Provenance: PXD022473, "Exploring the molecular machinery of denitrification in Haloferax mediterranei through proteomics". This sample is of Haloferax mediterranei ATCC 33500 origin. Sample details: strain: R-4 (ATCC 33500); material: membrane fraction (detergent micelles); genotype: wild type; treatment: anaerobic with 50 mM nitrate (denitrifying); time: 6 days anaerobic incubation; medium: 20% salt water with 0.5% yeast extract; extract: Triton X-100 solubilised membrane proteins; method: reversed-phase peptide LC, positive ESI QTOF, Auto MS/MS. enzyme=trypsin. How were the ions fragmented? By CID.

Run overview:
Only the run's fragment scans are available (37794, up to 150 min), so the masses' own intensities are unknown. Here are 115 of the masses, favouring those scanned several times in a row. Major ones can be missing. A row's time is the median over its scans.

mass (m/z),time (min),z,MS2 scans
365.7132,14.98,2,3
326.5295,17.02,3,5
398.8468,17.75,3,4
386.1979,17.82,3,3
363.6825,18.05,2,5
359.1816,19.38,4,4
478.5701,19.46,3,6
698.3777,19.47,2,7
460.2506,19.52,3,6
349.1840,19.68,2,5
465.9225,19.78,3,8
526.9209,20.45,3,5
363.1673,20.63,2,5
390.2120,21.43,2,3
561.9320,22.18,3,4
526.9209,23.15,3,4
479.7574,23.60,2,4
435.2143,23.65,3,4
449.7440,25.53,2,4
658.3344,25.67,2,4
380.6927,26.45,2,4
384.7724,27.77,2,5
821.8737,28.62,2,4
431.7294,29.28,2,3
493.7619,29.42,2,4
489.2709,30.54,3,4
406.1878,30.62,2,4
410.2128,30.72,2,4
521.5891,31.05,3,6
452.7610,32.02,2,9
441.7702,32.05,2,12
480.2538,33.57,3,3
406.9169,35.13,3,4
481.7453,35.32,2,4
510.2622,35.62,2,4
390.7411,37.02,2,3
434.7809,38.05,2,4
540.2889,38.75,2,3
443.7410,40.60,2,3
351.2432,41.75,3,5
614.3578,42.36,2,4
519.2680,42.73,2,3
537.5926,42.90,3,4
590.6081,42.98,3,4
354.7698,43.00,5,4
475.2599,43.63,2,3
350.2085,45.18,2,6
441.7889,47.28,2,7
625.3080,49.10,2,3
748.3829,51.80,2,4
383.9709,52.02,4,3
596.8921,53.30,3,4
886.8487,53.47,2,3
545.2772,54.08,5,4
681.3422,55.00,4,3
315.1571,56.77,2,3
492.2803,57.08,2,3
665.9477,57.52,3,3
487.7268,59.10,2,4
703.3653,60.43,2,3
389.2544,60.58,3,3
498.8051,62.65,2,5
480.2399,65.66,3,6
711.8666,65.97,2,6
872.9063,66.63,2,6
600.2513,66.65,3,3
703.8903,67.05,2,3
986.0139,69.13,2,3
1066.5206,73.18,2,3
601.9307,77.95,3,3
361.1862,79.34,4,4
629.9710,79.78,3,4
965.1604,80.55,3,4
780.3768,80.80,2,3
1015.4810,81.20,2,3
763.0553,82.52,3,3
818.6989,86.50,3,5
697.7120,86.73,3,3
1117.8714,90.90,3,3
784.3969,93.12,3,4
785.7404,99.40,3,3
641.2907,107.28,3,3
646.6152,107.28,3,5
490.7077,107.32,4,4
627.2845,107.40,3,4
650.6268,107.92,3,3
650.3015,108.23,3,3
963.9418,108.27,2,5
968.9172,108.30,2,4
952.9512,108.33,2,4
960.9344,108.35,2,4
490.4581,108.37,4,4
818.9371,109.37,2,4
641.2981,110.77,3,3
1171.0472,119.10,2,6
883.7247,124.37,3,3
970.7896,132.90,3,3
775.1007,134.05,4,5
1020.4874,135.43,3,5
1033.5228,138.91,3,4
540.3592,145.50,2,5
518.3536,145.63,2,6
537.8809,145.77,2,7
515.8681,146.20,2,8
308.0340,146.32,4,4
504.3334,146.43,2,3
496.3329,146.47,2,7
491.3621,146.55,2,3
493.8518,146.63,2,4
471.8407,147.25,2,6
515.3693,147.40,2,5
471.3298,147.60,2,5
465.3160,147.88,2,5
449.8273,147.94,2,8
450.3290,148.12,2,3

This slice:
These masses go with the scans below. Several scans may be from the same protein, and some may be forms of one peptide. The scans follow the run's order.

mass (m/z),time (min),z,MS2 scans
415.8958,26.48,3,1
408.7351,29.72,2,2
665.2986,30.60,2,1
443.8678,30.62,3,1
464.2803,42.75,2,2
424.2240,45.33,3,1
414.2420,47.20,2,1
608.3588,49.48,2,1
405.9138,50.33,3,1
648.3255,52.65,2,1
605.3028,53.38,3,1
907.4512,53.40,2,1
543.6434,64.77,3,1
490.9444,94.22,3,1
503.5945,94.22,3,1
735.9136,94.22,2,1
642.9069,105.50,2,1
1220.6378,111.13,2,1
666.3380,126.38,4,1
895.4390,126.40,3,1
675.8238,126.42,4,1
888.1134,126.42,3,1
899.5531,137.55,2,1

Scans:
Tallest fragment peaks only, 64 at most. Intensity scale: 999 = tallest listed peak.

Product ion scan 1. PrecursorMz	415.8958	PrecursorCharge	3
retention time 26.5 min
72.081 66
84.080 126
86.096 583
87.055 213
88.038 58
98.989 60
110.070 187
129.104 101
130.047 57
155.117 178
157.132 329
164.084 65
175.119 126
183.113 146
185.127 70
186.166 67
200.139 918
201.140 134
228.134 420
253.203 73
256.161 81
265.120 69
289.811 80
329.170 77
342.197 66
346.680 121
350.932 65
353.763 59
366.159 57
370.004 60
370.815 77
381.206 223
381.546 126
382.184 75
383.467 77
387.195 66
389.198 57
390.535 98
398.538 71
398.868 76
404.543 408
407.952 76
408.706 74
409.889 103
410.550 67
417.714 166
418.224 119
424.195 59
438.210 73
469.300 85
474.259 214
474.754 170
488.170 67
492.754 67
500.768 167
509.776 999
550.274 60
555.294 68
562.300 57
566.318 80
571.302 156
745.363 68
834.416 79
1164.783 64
Match: NIAIAAHVDHGK, 0.99
Protein: Elongation factor 2 (tef2, I3R1H0)
Matched peaks: 72.081 (immonium V); 84.080 (immonium K-NH3); 86.096 (immonium L/I); 87.055 (a(1)); 88.038 (immonium D); 110.070 (immonium H); 129.104 (y(1)-H2O); 157.132 (int IA-CO); 185.127 (int IA); 200.139 (a(2)); 228.134 (b(2)); 346.680 (y(6)++); 408.706 (y(8)-H2O++); 409.889 (p-H2O+++); 417.714 (y(8)++); 438.210 (y(4)-H2O); 474.259 (y(9)++); 500.768 (y(10)-H2O++); 509.776 (y(10)++); 555.294 (y(5)); 566.318 (y(11)++); 745.363 (y(7)-H2O); 834.416 (y(8))

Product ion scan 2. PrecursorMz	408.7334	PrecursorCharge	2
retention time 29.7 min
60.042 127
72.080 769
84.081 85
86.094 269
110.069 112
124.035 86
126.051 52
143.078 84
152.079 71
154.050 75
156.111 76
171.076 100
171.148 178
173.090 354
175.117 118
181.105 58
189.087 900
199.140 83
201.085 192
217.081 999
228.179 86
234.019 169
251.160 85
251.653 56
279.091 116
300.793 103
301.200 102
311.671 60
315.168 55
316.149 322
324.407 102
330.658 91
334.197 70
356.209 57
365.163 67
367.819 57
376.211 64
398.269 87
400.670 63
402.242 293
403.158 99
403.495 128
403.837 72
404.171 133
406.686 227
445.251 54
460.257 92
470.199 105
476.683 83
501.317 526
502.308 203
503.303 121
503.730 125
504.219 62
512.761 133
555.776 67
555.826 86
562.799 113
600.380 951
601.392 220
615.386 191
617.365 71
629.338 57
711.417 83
Match: SEVVNLR, 0.75; alternatively anything else, 0.25
Protein: C4-dicarboxylate ABC transporter permease (HFX_2976, I3R8T0), if the peptide is right
Matched peaks: 72.080 (immonium V); 86.094 (immonium L/I); 175.117 (y(1)); 189.087 (a(2)); 217.081 (b(2)); 251.160 (y(4)++); 316.149 (b(3)); 356.209 (y(6)-H2O++); 402.242 (y(3)); 501.317 (y(4)); 600.380 (y(5)); 711.417 (y(6)-H2O)

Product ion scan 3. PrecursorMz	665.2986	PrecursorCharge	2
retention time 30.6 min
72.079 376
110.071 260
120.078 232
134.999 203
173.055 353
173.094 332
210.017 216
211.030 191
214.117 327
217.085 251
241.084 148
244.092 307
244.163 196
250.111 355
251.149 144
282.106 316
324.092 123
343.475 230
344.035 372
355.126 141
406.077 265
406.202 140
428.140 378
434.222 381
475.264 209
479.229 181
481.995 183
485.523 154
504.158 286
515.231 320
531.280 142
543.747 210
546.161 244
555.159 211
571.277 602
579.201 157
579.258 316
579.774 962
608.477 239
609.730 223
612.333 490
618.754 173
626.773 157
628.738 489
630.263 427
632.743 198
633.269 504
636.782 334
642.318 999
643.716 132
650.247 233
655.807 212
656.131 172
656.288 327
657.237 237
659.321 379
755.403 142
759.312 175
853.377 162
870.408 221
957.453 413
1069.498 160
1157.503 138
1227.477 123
Match: GDAESDLAHQMR, 0.99
Protein: Elongation factor 2 (tef2, I3R1H0)
Matched peaks: 110.071 (immonium H); 173.055 (b(2)); 244.092 (b(3)); 355.126 (b(4)-H2O); 434.222 (y(3)); 479.229 (y(8)++); 543.747 (y(9)++); 571.277 (y(4)); 636.782 (y(11)++); 642.318 (y(5)); 656.288 (p-H2O++); 755.403 (y(6)); 759.312 (b(8)); 870.408 (y(7)); 957.453 (y(8))

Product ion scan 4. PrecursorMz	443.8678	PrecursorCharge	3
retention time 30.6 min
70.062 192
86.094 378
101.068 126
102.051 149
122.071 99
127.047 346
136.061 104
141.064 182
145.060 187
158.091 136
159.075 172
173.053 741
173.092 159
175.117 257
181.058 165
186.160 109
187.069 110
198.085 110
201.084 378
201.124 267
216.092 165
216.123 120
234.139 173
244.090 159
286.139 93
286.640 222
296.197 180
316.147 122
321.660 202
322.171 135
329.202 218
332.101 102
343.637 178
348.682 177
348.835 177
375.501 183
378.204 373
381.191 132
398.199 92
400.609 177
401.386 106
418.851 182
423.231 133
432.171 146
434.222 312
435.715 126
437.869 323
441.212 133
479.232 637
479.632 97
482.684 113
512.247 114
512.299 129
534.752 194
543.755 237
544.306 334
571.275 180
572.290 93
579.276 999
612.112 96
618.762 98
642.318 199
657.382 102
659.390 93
The same neutral mass as scan 3, at another charge and at about the same time. Shared peaks include scan 3's b(2), b(3), y(3), y(4), y(5), y(8)++ and y(9)++.
Match: GDAESDLAHQMR, 0.99
Protein: Elongation factor 2 (tef2, I3R1H0)
Matched peaks: 86.094 (immonium L/I); 145.060 (a(2)); 158.091 (y(1)-NH3); 159.075 (int DA-CO); 173.053 (b(2)); 173.092 (int AE-CO); 175.117 (y(1)); 187.069 (int DA); 201.084 (int AE); 244.090 (b(3)); 286.139 (y(4)++); 316.147 (int SDL); 321.660 (y(5)++); 378.204 (y(6)++); 434.222 (y(3)); 435.715 (y(7)++); 437.869 (p-H2O+++); 479.232 (y(8)++); 534.752 (y(9)-H2O++); 543.755 (y(9)++); 571.275 (y(4)); 579.276 (y(10)++); 642.318 (y(5))

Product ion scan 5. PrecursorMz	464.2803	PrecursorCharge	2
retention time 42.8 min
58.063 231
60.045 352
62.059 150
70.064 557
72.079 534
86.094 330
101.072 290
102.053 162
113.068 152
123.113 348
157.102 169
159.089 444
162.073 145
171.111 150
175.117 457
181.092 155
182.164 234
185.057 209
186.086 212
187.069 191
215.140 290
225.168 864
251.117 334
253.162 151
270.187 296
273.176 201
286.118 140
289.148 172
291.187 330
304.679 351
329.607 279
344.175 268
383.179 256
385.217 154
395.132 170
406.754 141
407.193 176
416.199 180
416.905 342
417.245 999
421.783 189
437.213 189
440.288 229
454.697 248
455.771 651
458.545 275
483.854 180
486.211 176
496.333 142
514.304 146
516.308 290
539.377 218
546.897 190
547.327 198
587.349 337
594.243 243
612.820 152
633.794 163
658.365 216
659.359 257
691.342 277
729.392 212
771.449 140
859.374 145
Match: RIPTVWR, 0.75; alternatively anything else, 0.25
Protein: Elongation factor 2 (tef2, I3R1H0), if the peptide is right
Matched peaks: 70.064 (immonium P); 72.079 (immonium V); 86.094 (immonium L/I); 159.089 (immonium W); 175.117 (y(1)); 253.162 (b(2)-NH3); 270.187 (b(2)); 344.175 (y(2)-NH3); 455.771 (p-NH3++); 658.365 (y(5)); 771.449 (y(6))

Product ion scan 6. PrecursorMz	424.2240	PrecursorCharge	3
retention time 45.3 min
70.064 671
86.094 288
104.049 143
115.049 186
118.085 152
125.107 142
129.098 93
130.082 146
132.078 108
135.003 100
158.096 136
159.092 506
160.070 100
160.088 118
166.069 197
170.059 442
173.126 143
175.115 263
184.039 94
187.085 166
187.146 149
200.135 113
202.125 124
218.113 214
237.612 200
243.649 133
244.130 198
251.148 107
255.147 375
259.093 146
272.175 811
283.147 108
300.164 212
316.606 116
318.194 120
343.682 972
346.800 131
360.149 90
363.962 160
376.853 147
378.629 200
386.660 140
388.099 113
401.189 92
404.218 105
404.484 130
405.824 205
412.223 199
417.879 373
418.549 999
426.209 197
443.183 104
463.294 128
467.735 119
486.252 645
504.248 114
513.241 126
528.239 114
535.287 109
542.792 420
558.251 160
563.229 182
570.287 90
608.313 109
Match: WLAVDPERER, 0.90
Protein: C4-dicarboxylate ABC transporter permease (HFX_2976, I3R8T0)
Matched peaks: 70.064 (immonium P); 86.094 (immonium L/I); 159.092 (immonium W); 272.175 (a(2)); 343.682 (y(5)++); 401.189 (y(6)++); 418.549 (p-NH3+++); 486.252 (y(8)++); 542.792 (y(9)++)

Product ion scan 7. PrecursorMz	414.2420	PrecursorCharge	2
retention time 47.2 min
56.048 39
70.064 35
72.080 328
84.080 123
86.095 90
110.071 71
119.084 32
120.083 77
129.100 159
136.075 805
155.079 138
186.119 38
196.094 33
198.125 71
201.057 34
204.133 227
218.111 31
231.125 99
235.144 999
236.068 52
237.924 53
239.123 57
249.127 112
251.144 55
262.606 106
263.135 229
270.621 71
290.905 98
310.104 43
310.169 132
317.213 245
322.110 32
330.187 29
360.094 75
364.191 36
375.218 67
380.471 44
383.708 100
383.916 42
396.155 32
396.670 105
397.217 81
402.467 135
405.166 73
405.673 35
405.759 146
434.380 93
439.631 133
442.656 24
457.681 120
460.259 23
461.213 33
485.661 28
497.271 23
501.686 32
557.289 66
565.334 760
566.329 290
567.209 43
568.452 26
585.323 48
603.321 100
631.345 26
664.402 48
Match: YVTFIGK, 0.90
Protein: C4-dicarboxylate ABC transporter permease (HFX_2976, I3R8T0)
Matched peaks: 72.080 (immonium V); 84.080 (immonium K-NH3); 86.095 (immonium L/I); 120.083 (immonium F); 129.100 (y(1)-H2O); 136.075 (immonium Y); 204.133 (y(2)); 235.144 (a(2)); 263.135 (b(2)); 317.213 (y(3)); 364.191 (b(3)); 565.334 (y(5)); 664.402 (y(6))

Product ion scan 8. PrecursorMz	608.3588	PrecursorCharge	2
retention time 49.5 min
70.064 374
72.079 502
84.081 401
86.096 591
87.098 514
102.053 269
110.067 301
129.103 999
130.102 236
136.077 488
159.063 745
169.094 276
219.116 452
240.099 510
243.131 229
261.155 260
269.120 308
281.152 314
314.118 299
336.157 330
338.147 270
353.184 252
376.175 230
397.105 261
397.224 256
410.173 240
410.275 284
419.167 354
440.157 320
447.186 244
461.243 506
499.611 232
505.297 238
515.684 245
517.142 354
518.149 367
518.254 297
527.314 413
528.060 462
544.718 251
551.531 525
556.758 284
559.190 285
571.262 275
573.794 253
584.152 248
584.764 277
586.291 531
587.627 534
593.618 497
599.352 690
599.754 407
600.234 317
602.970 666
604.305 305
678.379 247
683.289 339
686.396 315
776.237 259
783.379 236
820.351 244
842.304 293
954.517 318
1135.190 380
Match: EGVKPALFINK, 0.60; alternatively anything else, 0.40
Protein: Elongation factor 2 (tef2, I3R1H0), if the peptide is right
Matched peaks: 70.064 (immonium P); 72.079 (immonium V); 84.081 (immonium K-NH3); 86.096 (immonium L/I); 102.053 (a(1)); 129.103 (y(1)-H2O); 261.155 (y(2)); 599.352 (p-H2O++); 678.379 (b(7)-NH3)

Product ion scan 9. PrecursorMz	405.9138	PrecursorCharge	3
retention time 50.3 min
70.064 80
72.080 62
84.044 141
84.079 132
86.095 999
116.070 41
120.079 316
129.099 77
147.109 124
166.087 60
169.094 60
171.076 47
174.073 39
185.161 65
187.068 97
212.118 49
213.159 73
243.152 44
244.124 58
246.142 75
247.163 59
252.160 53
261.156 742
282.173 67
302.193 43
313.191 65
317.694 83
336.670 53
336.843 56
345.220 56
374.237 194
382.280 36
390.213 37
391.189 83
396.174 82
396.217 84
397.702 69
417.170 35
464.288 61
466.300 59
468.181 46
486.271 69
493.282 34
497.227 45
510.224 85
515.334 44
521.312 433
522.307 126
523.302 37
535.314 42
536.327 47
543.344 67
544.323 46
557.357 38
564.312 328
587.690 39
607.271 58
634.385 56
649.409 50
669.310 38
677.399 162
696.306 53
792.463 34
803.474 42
Match: EGVKPALFINK, 0.90
Protein: Elongation factor 2 (tef2, I3R1H0)
Matched peaks: 70.064 (immonium P); 72.080 (immonium V); 84.044 (immonium E-H2O); 84.079 (immonium K-NH3); 86.095 (immonium L/I); 120.079 (immonium F); 187.068 (b(2)); 261.156 (y(2)); 317.694 (y(5)++); 374.237 (y(3)); 396.217 (b(4)-H2O); 493.282 (b(5)-H2O); 515.334 (y(9)++); 521.312 (y(4)); 535.314 (b(10)++); 564.312 (b(6)-H2O); 634.385 (y(5)); 677.399 (b(7)-H2O)

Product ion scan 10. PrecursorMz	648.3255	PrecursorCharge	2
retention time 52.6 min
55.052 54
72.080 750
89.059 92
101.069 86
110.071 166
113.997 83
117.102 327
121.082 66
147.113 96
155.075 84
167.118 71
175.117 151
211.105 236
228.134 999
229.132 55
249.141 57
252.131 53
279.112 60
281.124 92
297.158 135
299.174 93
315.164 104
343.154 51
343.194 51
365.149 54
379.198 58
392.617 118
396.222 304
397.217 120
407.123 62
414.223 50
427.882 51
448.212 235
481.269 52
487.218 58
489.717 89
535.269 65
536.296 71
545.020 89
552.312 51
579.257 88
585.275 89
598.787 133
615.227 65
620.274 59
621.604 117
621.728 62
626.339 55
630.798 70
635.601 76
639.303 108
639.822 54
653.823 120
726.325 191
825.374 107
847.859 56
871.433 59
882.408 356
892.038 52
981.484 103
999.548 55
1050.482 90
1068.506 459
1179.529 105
Match: VQSVGVFMGSER, 0.99
Protein: Elongation factor 2 (tef2, I3R1H0)
Matched peaks: 72.080 (immonium V); 175.117 (y(1)); 211.105 (b(2)-NH3); 228.134 (b(2)); 279.112 (int FM); 297.158 (b(3)-H2O); 315.164 (b(3)); 343.194 (int SVGV); 396.222 (b(4)-H2O); 448.212 (y(4)); 552.312 (b(6)-H2O); 579.257 (y(5)); 598.787 (y(11)++); 726.325 (y(6)); 825.374 (y(7)); 882.408 (y(8)); 981.484 (y(9)); 1050.482 (y(10)-H2O); 1068.506 (y(10)); 1179.529 (y(11)-NH3)

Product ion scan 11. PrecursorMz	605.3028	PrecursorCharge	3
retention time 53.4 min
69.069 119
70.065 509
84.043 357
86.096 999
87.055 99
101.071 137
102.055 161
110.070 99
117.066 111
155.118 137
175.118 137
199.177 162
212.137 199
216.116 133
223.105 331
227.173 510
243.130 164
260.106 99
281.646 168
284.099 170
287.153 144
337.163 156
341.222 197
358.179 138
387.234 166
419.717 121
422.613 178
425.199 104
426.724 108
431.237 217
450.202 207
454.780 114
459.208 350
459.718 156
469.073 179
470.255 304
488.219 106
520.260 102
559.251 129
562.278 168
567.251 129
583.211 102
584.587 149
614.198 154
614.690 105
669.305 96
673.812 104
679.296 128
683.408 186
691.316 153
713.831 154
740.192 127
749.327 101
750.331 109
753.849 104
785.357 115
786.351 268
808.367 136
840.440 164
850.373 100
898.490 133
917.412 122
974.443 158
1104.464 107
Match: LINELQEGPEEMQQR, 0.99
Protein: Elongation factor 2 (tef2, I3R1H0)
Matched peaks: 70.065 (immonium P); 84.043 (immonium E-H2O); 86.096 (immonium L/I); 87.055 (immonium N); 101.071 (immonium Q); 102.055 (immonium E); 175.118 (y(1)); 199.177 (a(2)); 227.173 (b(2)); 260.106 (int MQ); 281.646 (y(4)++); 337.163 (y(5)-H2O++); 341.222 (b(3)); 431.237 (y(3)); 450.202 (y(7)-H2O++); 459.208 (y(7)++); 470.255 (b(4)); 562.278 (y(4)); 691.316 (y(5)); 785.357 (y(13)-H2O++); 840.440 (b(7)); 917.412 (y(7)); 974.443 (y(8))

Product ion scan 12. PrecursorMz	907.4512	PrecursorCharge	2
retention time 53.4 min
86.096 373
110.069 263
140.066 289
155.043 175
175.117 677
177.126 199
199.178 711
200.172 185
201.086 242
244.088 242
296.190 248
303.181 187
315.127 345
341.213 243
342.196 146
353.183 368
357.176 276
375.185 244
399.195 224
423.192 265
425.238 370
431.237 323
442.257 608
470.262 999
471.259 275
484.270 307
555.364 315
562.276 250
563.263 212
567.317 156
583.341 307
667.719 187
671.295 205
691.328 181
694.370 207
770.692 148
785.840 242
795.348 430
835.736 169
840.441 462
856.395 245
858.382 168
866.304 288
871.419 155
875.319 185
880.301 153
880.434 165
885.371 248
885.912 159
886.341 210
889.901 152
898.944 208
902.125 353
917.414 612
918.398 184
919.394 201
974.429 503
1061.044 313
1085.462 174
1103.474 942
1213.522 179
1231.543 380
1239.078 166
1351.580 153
Same neutral mass as scan 11, at another charge and at about the same time. The peaks in common include that scan's b(4), b(7), y(1), y(3), y(4), y(5), y(7) and y(8).
Match: LINELQEGPEEMQQR, 0.90
Protein: Elongation factor 2 (tef2, I3R1H0)
Matched peaks: 86.096 (immonium L/I); 175.117 (y(1)); 199.178 (a(2)); 303.181 (y(2)); 315.127 (int QEG); 341.213 (b(3)); 357.176 (int INE); 431.237 (y(3)); 470.262 (b(4)); 562.276 (y(4)); 583.341 (b(5)); 691.328 (y(5)); 694.370 (b(6)-NH3); 785.840 (y(13)-NH3++); 840.441 (b(7)); 880.434 (b(8)-NH3); 898.944 (p-NH3++); 917.414 (y(7)); 974.429 (y(8)); 1085.462 (y(9)-H2O); 1103.474 (y(9)); 1213.522 (y(10)-H2O); 1231.543 (y(10))

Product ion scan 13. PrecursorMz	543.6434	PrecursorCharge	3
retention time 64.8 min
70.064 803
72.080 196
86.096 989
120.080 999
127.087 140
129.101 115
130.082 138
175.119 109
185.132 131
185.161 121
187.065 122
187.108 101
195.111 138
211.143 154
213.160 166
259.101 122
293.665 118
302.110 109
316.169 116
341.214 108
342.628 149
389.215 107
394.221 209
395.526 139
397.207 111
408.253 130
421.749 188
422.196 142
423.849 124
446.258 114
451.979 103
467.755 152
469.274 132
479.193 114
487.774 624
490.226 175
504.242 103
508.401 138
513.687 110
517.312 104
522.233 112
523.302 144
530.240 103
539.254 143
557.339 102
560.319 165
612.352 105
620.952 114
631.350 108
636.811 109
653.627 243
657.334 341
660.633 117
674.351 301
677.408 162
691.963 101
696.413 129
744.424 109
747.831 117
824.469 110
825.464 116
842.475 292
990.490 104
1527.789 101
Match: EGVKPALFINK[Carbamyl]VDR, 0.40; alternatively anything else, 0.60
Protein: Elongation factor 2 (tef2, I3R1H0), if the peptide is right
Matched peaks: 70.064 (immonium P); 72.080 (immonium V); 86.096 (immonium L/I); 120.080 (immonium F); 175.119 (y(1)); 195.111 (y(3)++); 389.215 (y(3)); 394.221 (y(6)++); 397.207 (b(4)-NH3); 421.749 (b(8)++); 467.755 (y(7)++); 469.274 (b(9)-H2O++); 560.319 (y(4)); 612.352 (b(11)-NH3++); 657.334 (y(5)-NH3); 674.351 (y(5)); 677.408 (b(7)-H2O); 824.469 (b(8)-H2O); 825.464 (b(8)-NH3); 842.475 (b(8))

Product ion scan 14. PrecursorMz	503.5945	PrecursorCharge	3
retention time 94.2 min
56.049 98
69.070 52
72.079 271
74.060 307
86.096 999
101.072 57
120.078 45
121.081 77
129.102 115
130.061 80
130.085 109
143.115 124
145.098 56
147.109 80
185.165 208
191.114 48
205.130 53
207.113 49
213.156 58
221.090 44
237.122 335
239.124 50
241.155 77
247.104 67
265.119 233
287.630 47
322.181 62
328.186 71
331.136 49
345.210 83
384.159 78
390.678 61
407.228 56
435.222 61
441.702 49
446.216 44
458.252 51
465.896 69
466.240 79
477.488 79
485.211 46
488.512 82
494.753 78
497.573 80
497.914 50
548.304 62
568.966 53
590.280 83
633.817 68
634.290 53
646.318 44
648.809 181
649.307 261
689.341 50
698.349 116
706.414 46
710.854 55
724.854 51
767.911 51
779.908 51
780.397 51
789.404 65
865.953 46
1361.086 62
Match: no peptide assigned

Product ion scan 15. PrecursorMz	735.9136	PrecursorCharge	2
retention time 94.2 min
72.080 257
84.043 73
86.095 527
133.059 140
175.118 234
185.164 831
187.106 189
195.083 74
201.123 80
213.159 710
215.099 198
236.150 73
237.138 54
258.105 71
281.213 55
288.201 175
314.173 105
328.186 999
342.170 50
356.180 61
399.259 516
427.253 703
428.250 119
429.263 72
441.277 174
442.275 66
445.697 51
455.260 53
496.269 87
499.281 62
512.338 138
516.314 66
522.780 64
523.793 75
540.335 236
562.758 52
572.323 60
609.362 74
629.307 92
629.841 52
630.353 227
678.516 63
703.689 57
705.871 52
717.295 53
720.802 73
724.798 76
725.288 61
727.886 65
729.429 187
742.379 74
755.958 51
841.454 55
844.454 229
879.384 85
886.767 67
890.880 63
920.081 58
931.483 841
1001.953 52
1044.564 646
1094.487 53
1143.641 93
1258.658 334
Match: LVDVISDVNDLIR, 0.99
Protein: Elongation factor 2 (tef2, I3R1H0)
Matched peaks: 72.080 (immonium V); 86.095 (immonium L/I); 175.118 (y(1)); 185.164 (a(2)); 201.123 (int IS); 213.159 (b(2)); 288.201 (y(2)); 314.173 (int VDV); 328.186 (b(3)); 399.259 (a(4)); 427.253 (b(4)); 499.281 (y(4)-NH3); 516.314 (y(4)); 522.780 (y(9)++); 540.335 (b(5)); 572.323 (y(10)++); 609.362 (b(6)-H2O); 629.841 (y(11)++); 630.353 (y(5)); 729.429 (y(6)); 841.454 (b(8)); 844.454 (y(7)); 931.483 (y(8)); 1044.564 (y(9)); 1143.641 (y(10)); 1258.658 (y(11))

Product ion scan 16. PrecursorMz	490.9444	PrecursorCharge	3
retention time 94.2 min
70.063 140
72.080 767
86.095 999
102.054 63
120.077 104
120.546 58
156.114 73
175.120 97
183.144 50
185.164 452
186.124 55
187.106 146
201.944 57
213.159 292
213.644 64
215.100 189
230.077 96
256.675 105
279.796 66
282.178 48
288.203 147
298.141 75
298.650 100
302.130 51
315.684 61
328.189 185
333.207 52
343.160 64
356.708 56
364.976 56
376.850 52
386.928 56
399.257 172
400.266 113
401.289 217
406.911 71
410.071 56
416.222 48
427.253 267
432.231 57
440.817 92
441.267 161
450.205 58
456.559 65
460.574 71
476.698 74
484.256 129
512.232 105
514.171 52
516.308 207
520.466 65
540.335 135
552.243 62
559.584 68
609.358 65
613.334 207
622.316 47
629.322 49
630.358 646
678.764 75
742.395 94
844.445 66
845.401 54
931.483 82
Same neutral mass as scan 15, in a different charge state and at about the same time. The peaks in common include that scan's b(4), b(5), y(1), y(2), y(4), y(5), y(7) and y(8).
Match: LVDVISDVNDLIR, 0.99
Protein: Elongation factor 2 (tef2, I3R1H0)
Matched peaks: 72.080 (immonium V); 86.095 (immonium L/I); 175.120 (y(1)); 185.164 (a(2)); 187.106 (int VD-CO); 213.159 (b(2)); 215.100 (int VD); 230.077 (int ND); 288.203 (y(2)); 315.684 (y(5)++); 328.189 (b(3)); 343.160 (int NDL); 356.708 (y(6)-NH3++); 399.257 (a(4)); 401.289 (y(3)); 427.253 (b(4)); 516.308 (y(4)); 540.335 (b(5)); 609.358 (b(6)-H2O); 613.334 (y(5)-NH3); 630.358 (y(5)); 742.395 (b(7)); 844.445 (y(7)); 931.483 (y(8))

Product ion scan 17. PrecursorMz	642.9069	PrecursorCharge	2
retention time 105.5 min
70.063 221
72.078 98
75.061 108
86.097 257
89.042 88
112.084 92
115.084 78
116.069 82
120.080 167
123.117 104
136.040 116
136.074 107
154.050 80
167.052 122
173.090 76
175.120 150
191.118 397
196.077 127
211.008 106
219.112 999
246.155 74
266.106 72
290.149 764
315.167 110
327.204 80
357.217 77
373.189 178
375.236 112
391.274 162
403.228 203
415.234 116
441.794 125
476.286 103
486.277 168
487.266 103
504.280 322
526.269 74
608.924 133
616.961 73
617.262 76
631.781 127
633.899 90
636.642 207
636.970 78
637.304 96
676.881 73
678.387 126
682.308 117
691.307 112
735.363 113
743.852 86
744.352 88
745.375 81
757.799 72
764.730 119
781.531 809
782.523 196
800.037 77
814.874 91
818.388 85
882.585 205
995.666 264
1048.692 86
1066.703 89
Match: AFALTPGILLLR, 0.80; alternatively anything else, 0.20
Protein: C4-dicarboxylate ABC transporter permease (HFX_2976, I3R8T0), if the peptide is right
Matched peaks: 70.063 (immonium P); 86.097 (immonium L/I); 120.080 (immonium F); 175.120 (y(1)); 191.118 (a(2)); 219.112 (b(2)); 290.149 (b(3)); 391.274 (y(7)++); 403.228 (b(4)); 441.794 (y(8)++); 476.286 (a(5)); 486.277 (b(5)-H2O); 504.280 (b(5)); 633.899 (p-H2O++); 781.531 (y(7)); 882.585 (y(8)); 995.666 (y(9)); 1048.692 (y(10)-H2O); 1066.703 (y(10))

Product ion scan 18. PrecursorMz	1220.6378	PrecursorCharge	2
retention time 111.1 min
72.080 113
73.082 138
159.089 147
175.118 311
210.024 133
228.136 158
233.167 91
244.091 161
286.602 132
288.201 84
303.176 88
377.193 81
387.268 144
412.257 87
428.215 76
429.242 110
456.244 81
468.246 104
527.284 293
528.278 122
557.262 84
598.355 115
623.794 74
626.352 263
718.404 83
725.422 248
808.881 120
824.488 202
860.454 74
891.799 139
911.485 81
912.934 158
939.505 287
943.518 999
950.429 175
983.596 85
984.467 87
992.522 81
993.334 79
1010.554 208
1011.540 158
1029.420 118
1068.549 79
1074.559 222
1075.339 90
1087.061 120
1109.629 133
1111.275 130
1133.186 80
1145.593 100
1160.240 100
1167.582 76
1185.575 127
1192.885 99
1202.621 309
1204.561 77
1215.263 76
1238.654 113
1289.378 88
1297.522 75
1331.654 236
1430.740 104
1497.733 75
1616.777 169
Match: AVDGALVVVDAVEGAMPQTETVLR, 0.98
Protein: Elongation factor 2 (tef2, I3R1H0)
Matched peaks: 72.080 (immonium V); 175.118 (y(1)); 244.091 (int DGA); 288.201 (y(2)); 387.268 (y(3)); 527.284 (b(6)); 598.355 (a(7)); 626.352 (b(7)); 718.404 (y(6)); 725.422 (b(8)); 824.488 (b(9)); 939.505 (b(10)); 943.518 (y(8)); 992.522 (b(11)-H2O); 1010.554 (b(11)); 1074.559 (y(9)); 1109.629 (b(12)); 1145.593 (y(10)); 1185.575 (y(11)-NH3); 1202.621 (y(11)); 1238.654 (b(13)); 1331.654 (y(12)); 1430.740 (y(13)); 1497.733 (b(16)); 1616.777 (y(15))

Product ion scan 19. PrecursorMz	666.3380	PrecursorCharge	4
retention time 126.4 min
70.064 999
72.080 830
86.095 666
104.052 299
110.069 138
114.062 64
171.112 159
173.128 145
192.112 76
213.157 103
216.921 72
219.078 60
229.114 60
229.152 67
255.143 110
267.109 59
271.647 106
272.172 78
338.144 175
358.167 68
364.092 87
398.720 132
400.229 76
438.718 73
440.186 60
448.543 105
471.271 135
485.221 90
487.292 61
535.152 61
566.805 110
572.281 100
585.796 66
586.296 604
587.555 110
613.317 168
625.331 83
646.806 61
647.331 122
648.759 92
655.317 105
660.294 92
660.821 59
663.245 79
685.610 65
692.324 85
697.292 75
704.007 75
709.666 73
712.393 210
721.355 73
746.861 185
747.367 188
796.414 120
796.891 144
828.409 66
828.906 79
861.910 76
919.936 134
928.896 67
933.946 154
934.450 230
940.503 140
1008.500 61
Match: TPLSDVVLDMVAEHFPDPLDAQPR, 0.90
Protein: Elongation factor 2 (tef2, I3R1H0)
Matched peaks: 70.064 (immonium P); 72.080 (immonium V); 86.095 (immonium L/I); 104.052 (immonium M); 110.069 (immonium H); 171.112 (a(2)); 255.143 (y(2)-NH3); 267.109 (int EH); 272.172 (y(2)); 338.144 (int AEH); 398.720 (y(7)++); 400.229 (y(3)); 471.271 (y(4)); 586.296 (y(5)); 613.317 (b(6)); 712.393 (b(7)); 746.861 (y(13)++); 747.367 (y(13)++ M+1); 861.910 (y(15)++); 933.946 (b(17)++); 934.450 (b(17)++ M+1); 940.503 (b(9)); 1008.500 (y(9))

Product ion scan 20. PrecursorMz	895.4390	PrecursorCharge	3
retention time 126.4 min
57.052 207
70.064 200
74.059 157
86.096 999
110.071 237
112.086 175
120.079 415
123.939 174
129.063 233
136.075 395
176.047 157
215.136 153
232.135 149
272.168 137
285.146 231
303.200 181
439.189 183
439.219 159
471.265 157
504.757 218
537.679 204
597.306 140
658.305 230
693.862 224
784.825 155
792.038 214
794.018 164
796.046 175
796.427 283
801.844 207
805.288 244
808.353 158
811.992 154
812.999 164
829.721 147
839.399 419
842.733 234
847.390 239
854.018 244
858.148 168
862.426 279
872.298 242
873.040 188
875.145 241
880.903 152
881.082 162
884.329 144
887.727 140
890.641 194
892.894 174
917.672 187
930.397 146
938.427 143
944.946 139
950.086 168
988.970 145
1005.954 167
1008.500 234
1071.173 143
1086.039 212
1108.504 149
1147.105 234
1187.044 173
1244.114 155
Match: not identified

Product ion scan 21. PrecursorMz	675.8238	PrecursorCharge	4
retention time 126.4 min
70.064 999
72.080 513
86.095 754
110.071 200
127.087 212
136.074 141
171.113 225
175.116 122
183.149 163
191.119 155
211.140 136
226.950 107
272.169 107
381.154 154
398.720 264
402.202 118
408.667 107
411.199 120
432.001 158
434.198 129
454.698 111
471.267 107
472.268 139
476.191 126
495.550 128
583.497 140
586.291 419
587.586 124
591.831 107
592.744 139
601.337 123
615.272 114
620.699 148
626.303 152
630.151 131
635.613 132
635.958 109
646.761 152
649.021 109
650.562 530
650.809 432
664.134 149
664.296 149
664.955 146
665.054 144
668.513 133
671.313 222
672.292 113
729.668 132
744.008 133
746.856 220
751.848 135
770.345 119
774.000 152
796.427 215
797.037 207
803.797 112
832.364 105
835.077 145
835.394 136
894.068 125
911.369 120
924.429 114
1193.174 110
Match: TPLSDVVLDMVAEHFPDPLDAQPR with a calcium ion in place of two protons (+37.947 Da) (unlocalised), 0.40; alternatively anything else, 0.60
Protein: Elongation factor 2 (tef2, I3R1H0), if the peptide is right
Matched peaks: 70.064 (immonium P); 72.080 (immonium V); 86.095 (immonium L/I); 110.071 (immonium H); 171.113 (a(2)); 175.116 (y(1)); 272.169 (y(2)); 398.720 (y(7)++); 471.267 (y(4)); 586.291 (y(5)); 671.313 (p-H2O++++); 729.668 (y(19)+++); 746.856 (y(13)++); 796.427 (y(7)); 797.037 (y(21)+++)

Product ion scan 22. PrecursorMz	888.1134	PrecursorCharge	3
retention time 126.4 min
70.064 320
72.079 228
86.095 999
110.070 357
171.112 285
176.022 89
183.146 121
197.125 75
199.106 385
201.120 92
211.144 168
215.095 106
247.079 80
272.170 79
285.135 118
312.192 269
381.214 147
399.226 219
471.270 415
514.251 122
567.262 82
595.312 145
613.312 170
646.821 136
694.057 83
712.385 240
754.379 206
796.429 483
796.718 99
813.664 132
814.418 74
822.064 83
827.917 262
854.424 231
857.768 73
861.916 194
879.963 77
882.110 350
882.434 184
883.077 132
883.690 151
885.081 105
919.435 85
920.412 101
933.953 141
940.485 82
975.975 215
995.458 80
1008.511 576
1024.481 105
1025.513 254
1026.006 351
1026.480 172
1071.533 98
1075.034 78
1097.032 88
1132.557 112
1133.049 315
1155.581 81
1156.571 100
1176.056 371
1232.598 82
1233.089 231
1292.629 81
The same neutral mass as scan 19, in a different charge state and at about the same time. Recurring here: that scan's b(6), b(7), b(9), b(17)++, y(2), y(4), y(9) and y(15)++.
Match: TPLSDVVLDMVAEHFPDPLDAQPR, 0.99
Protein: Elongation factor 2 (tef2, I3R1H0)
Matched peaks: 70.064 (immonium P); 72.079 (immonium V); 86.095 (immonium L/I); 110.070 (immonium H); 171.112 (a(2)); 199.106 (b(2)); 211.144 (int PL); 272.170 (y(2)); 285.135 (y(5)-NH3++); 312.192 (b(3)); 381.214 (b(4)-H2O); 399.226 (b(4)); 471.270 (y(4)); 514.251 (b(5)); 595.312 (b(6)-H2O); 613.312 (b(6)); 646.821 (y(11)++); 712.385 (b(7)); 754.379 (b(14)++); 796.429 (y(7)); 827.917 (b(15)++); 854.424 (y(23)+++); 861.916 (y(15)++); 882.110 (p-H2O+++); 882.434 (p-NH3+++); 919.435 (y(16)++); 933.953 (b(17)++); 940.485 (b(9)); 975.975 (y(17)++); 1008.511 (y(9)); 1025.513 (y(18)++); 1026.006 (y(18)++ M+1); 1071.533 (b(10)); 1075.034 (y(19)++); 1132.557 (y(20)++); 1155.581 (y(10)); 1176.056 (y(21)++); 1232.598 (y(22)++); 1233.089 (y(22)++ M+1); 1292.629 (y(11))

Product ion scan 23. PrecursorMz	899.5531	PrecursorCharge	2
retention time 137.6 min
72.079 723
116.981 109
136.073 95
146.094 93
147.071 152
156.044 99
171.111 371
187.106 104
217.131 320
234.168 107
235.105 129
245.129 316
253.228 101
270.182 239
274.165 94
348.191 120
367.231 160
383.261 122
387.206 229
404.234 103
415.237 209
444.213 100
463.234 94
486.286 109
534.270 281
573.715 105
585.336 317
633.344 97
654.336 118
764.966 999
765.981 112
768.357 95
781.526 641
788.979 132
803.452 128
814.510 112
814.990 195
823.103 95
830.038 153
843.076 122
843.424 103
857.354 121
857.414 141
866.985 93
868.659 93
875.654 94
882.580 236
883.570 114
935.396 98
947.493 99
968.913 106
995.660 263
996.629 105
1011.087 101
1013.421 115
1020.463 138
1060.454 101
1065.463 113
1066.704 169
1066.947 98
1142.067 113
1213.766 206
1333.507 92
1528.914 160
Match: AVVPFAFALTPGILLLR, 0.99
Protein: C4-dicarboxylate ABC transporter permease (HFX_2976, I3R8T0)
Matched peaks: 72.079 (immonium V); 171.111 (b(2)); 217.131 (int PF-CO); 245.129 (int PF); 270.182 (b(3)); 367.231 (b(4)); 415.237 (int VPFA); 463.234 (int PFAF); 534.270 (int PFAFA); 585.336 (b(6)); 764.966 (y(14)++); 781.526 (y(7)); 803.452 (b(8)); 814.510 (y(15)++); 882.580 (y(8)); 995.660 (y(9)); 1066.704 (y(10)); 1213.766 (y(11)); 1528.914 (y(14))

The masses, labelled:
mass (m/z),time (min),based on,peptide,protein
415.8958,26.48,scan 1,NIAIAAHVDHGK,tef2
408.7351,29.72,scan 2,SEVVNLR (uncertain),"C4-dicarboxylate ABC transporter permease (I3R8T0), if the peptide is right"
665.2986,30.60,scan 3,GDAESDLAHQMR,tef2
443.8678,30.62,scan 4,GDAESDLAHQMR,tef2
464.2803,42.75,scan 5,RIPTVWR (uncertain),"tef2, if the peptide is right"
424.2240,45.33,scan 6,WLAVDPERER,C4-dicarboxylate ABC transporter permease (I3R8T0)
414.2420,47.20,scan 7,YVTFIGK,C4-dicarboxylate ABC transporter permease (I3R8T0)
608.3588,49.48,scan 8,EGVKPALFINK (uncertain),"tef2, if the peptide is right"
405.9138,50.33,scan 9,EGVKPALFINK,tef2
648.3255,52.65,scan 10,VQSVGVFMGSER,tef2
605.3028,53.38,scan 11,LINELQEGPEEMQQR,tef2
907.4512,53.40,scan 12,LINELQEGPEEMQQR,tef2
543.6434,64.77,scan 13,EGVKPALFINK[Carbamyl]VDR (only a guess),"tef2, if the peptide is right"
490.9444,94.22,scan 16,LVDVISDVNDLIR,tef2
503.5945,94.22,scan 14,unlabelled,-
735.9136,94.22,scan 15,LVDVISDVNDLIR,tef2
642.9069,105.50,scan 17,AFALTPGILLLR (uncertain),"C4-dicarboxylate ABC transporter permease (I3R8T0), if the peptide is right"
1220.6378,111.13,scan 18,AVDGALVVVDAVEGAMPQTETVLR,tef2
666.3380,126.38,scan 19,TPLSDVVLDMVAEHFPDPLDAQPR,tef2
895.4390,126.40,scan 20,unlabelled,-
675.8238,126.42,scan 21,TPLSDVVLDMVAEHFPDPLDAQPR + a calcium ion in place of two protons (+37.947 Da) (site open) (only a guess),"tef2, if the peptide is right"
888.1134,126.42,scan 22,TPLSDVVLDMVAEHFPDPLDAQPR,tef2
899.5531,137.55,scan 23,AVVPFAFALTPGILLLR,C4-dicarboxylate ABC transporter permease (I3R8T0)

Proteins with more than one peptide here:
- Scans 1, 3, 4, 9, 10, 11, 12, 15, 16, 18, 19 and 22: 8 peptides of Elongation factor 2 (tef2, I3R1H0). These scans cover residues 23-34, 111-134, 139-149, 153-180, 241-264, 272-283 and 334-345 of its 727 residues. Scans 5, 8, 13 and 21 may belong here too.
- Scans 6, 7 and 23: 3 peptides of C4-dicarboxylate ABC transporter permease (HFX_2976, I3R8T0). These scans cover residues 181-190, 650-656 and 796-812 of its 945 residues. Scans 2 and 17 may belong here too.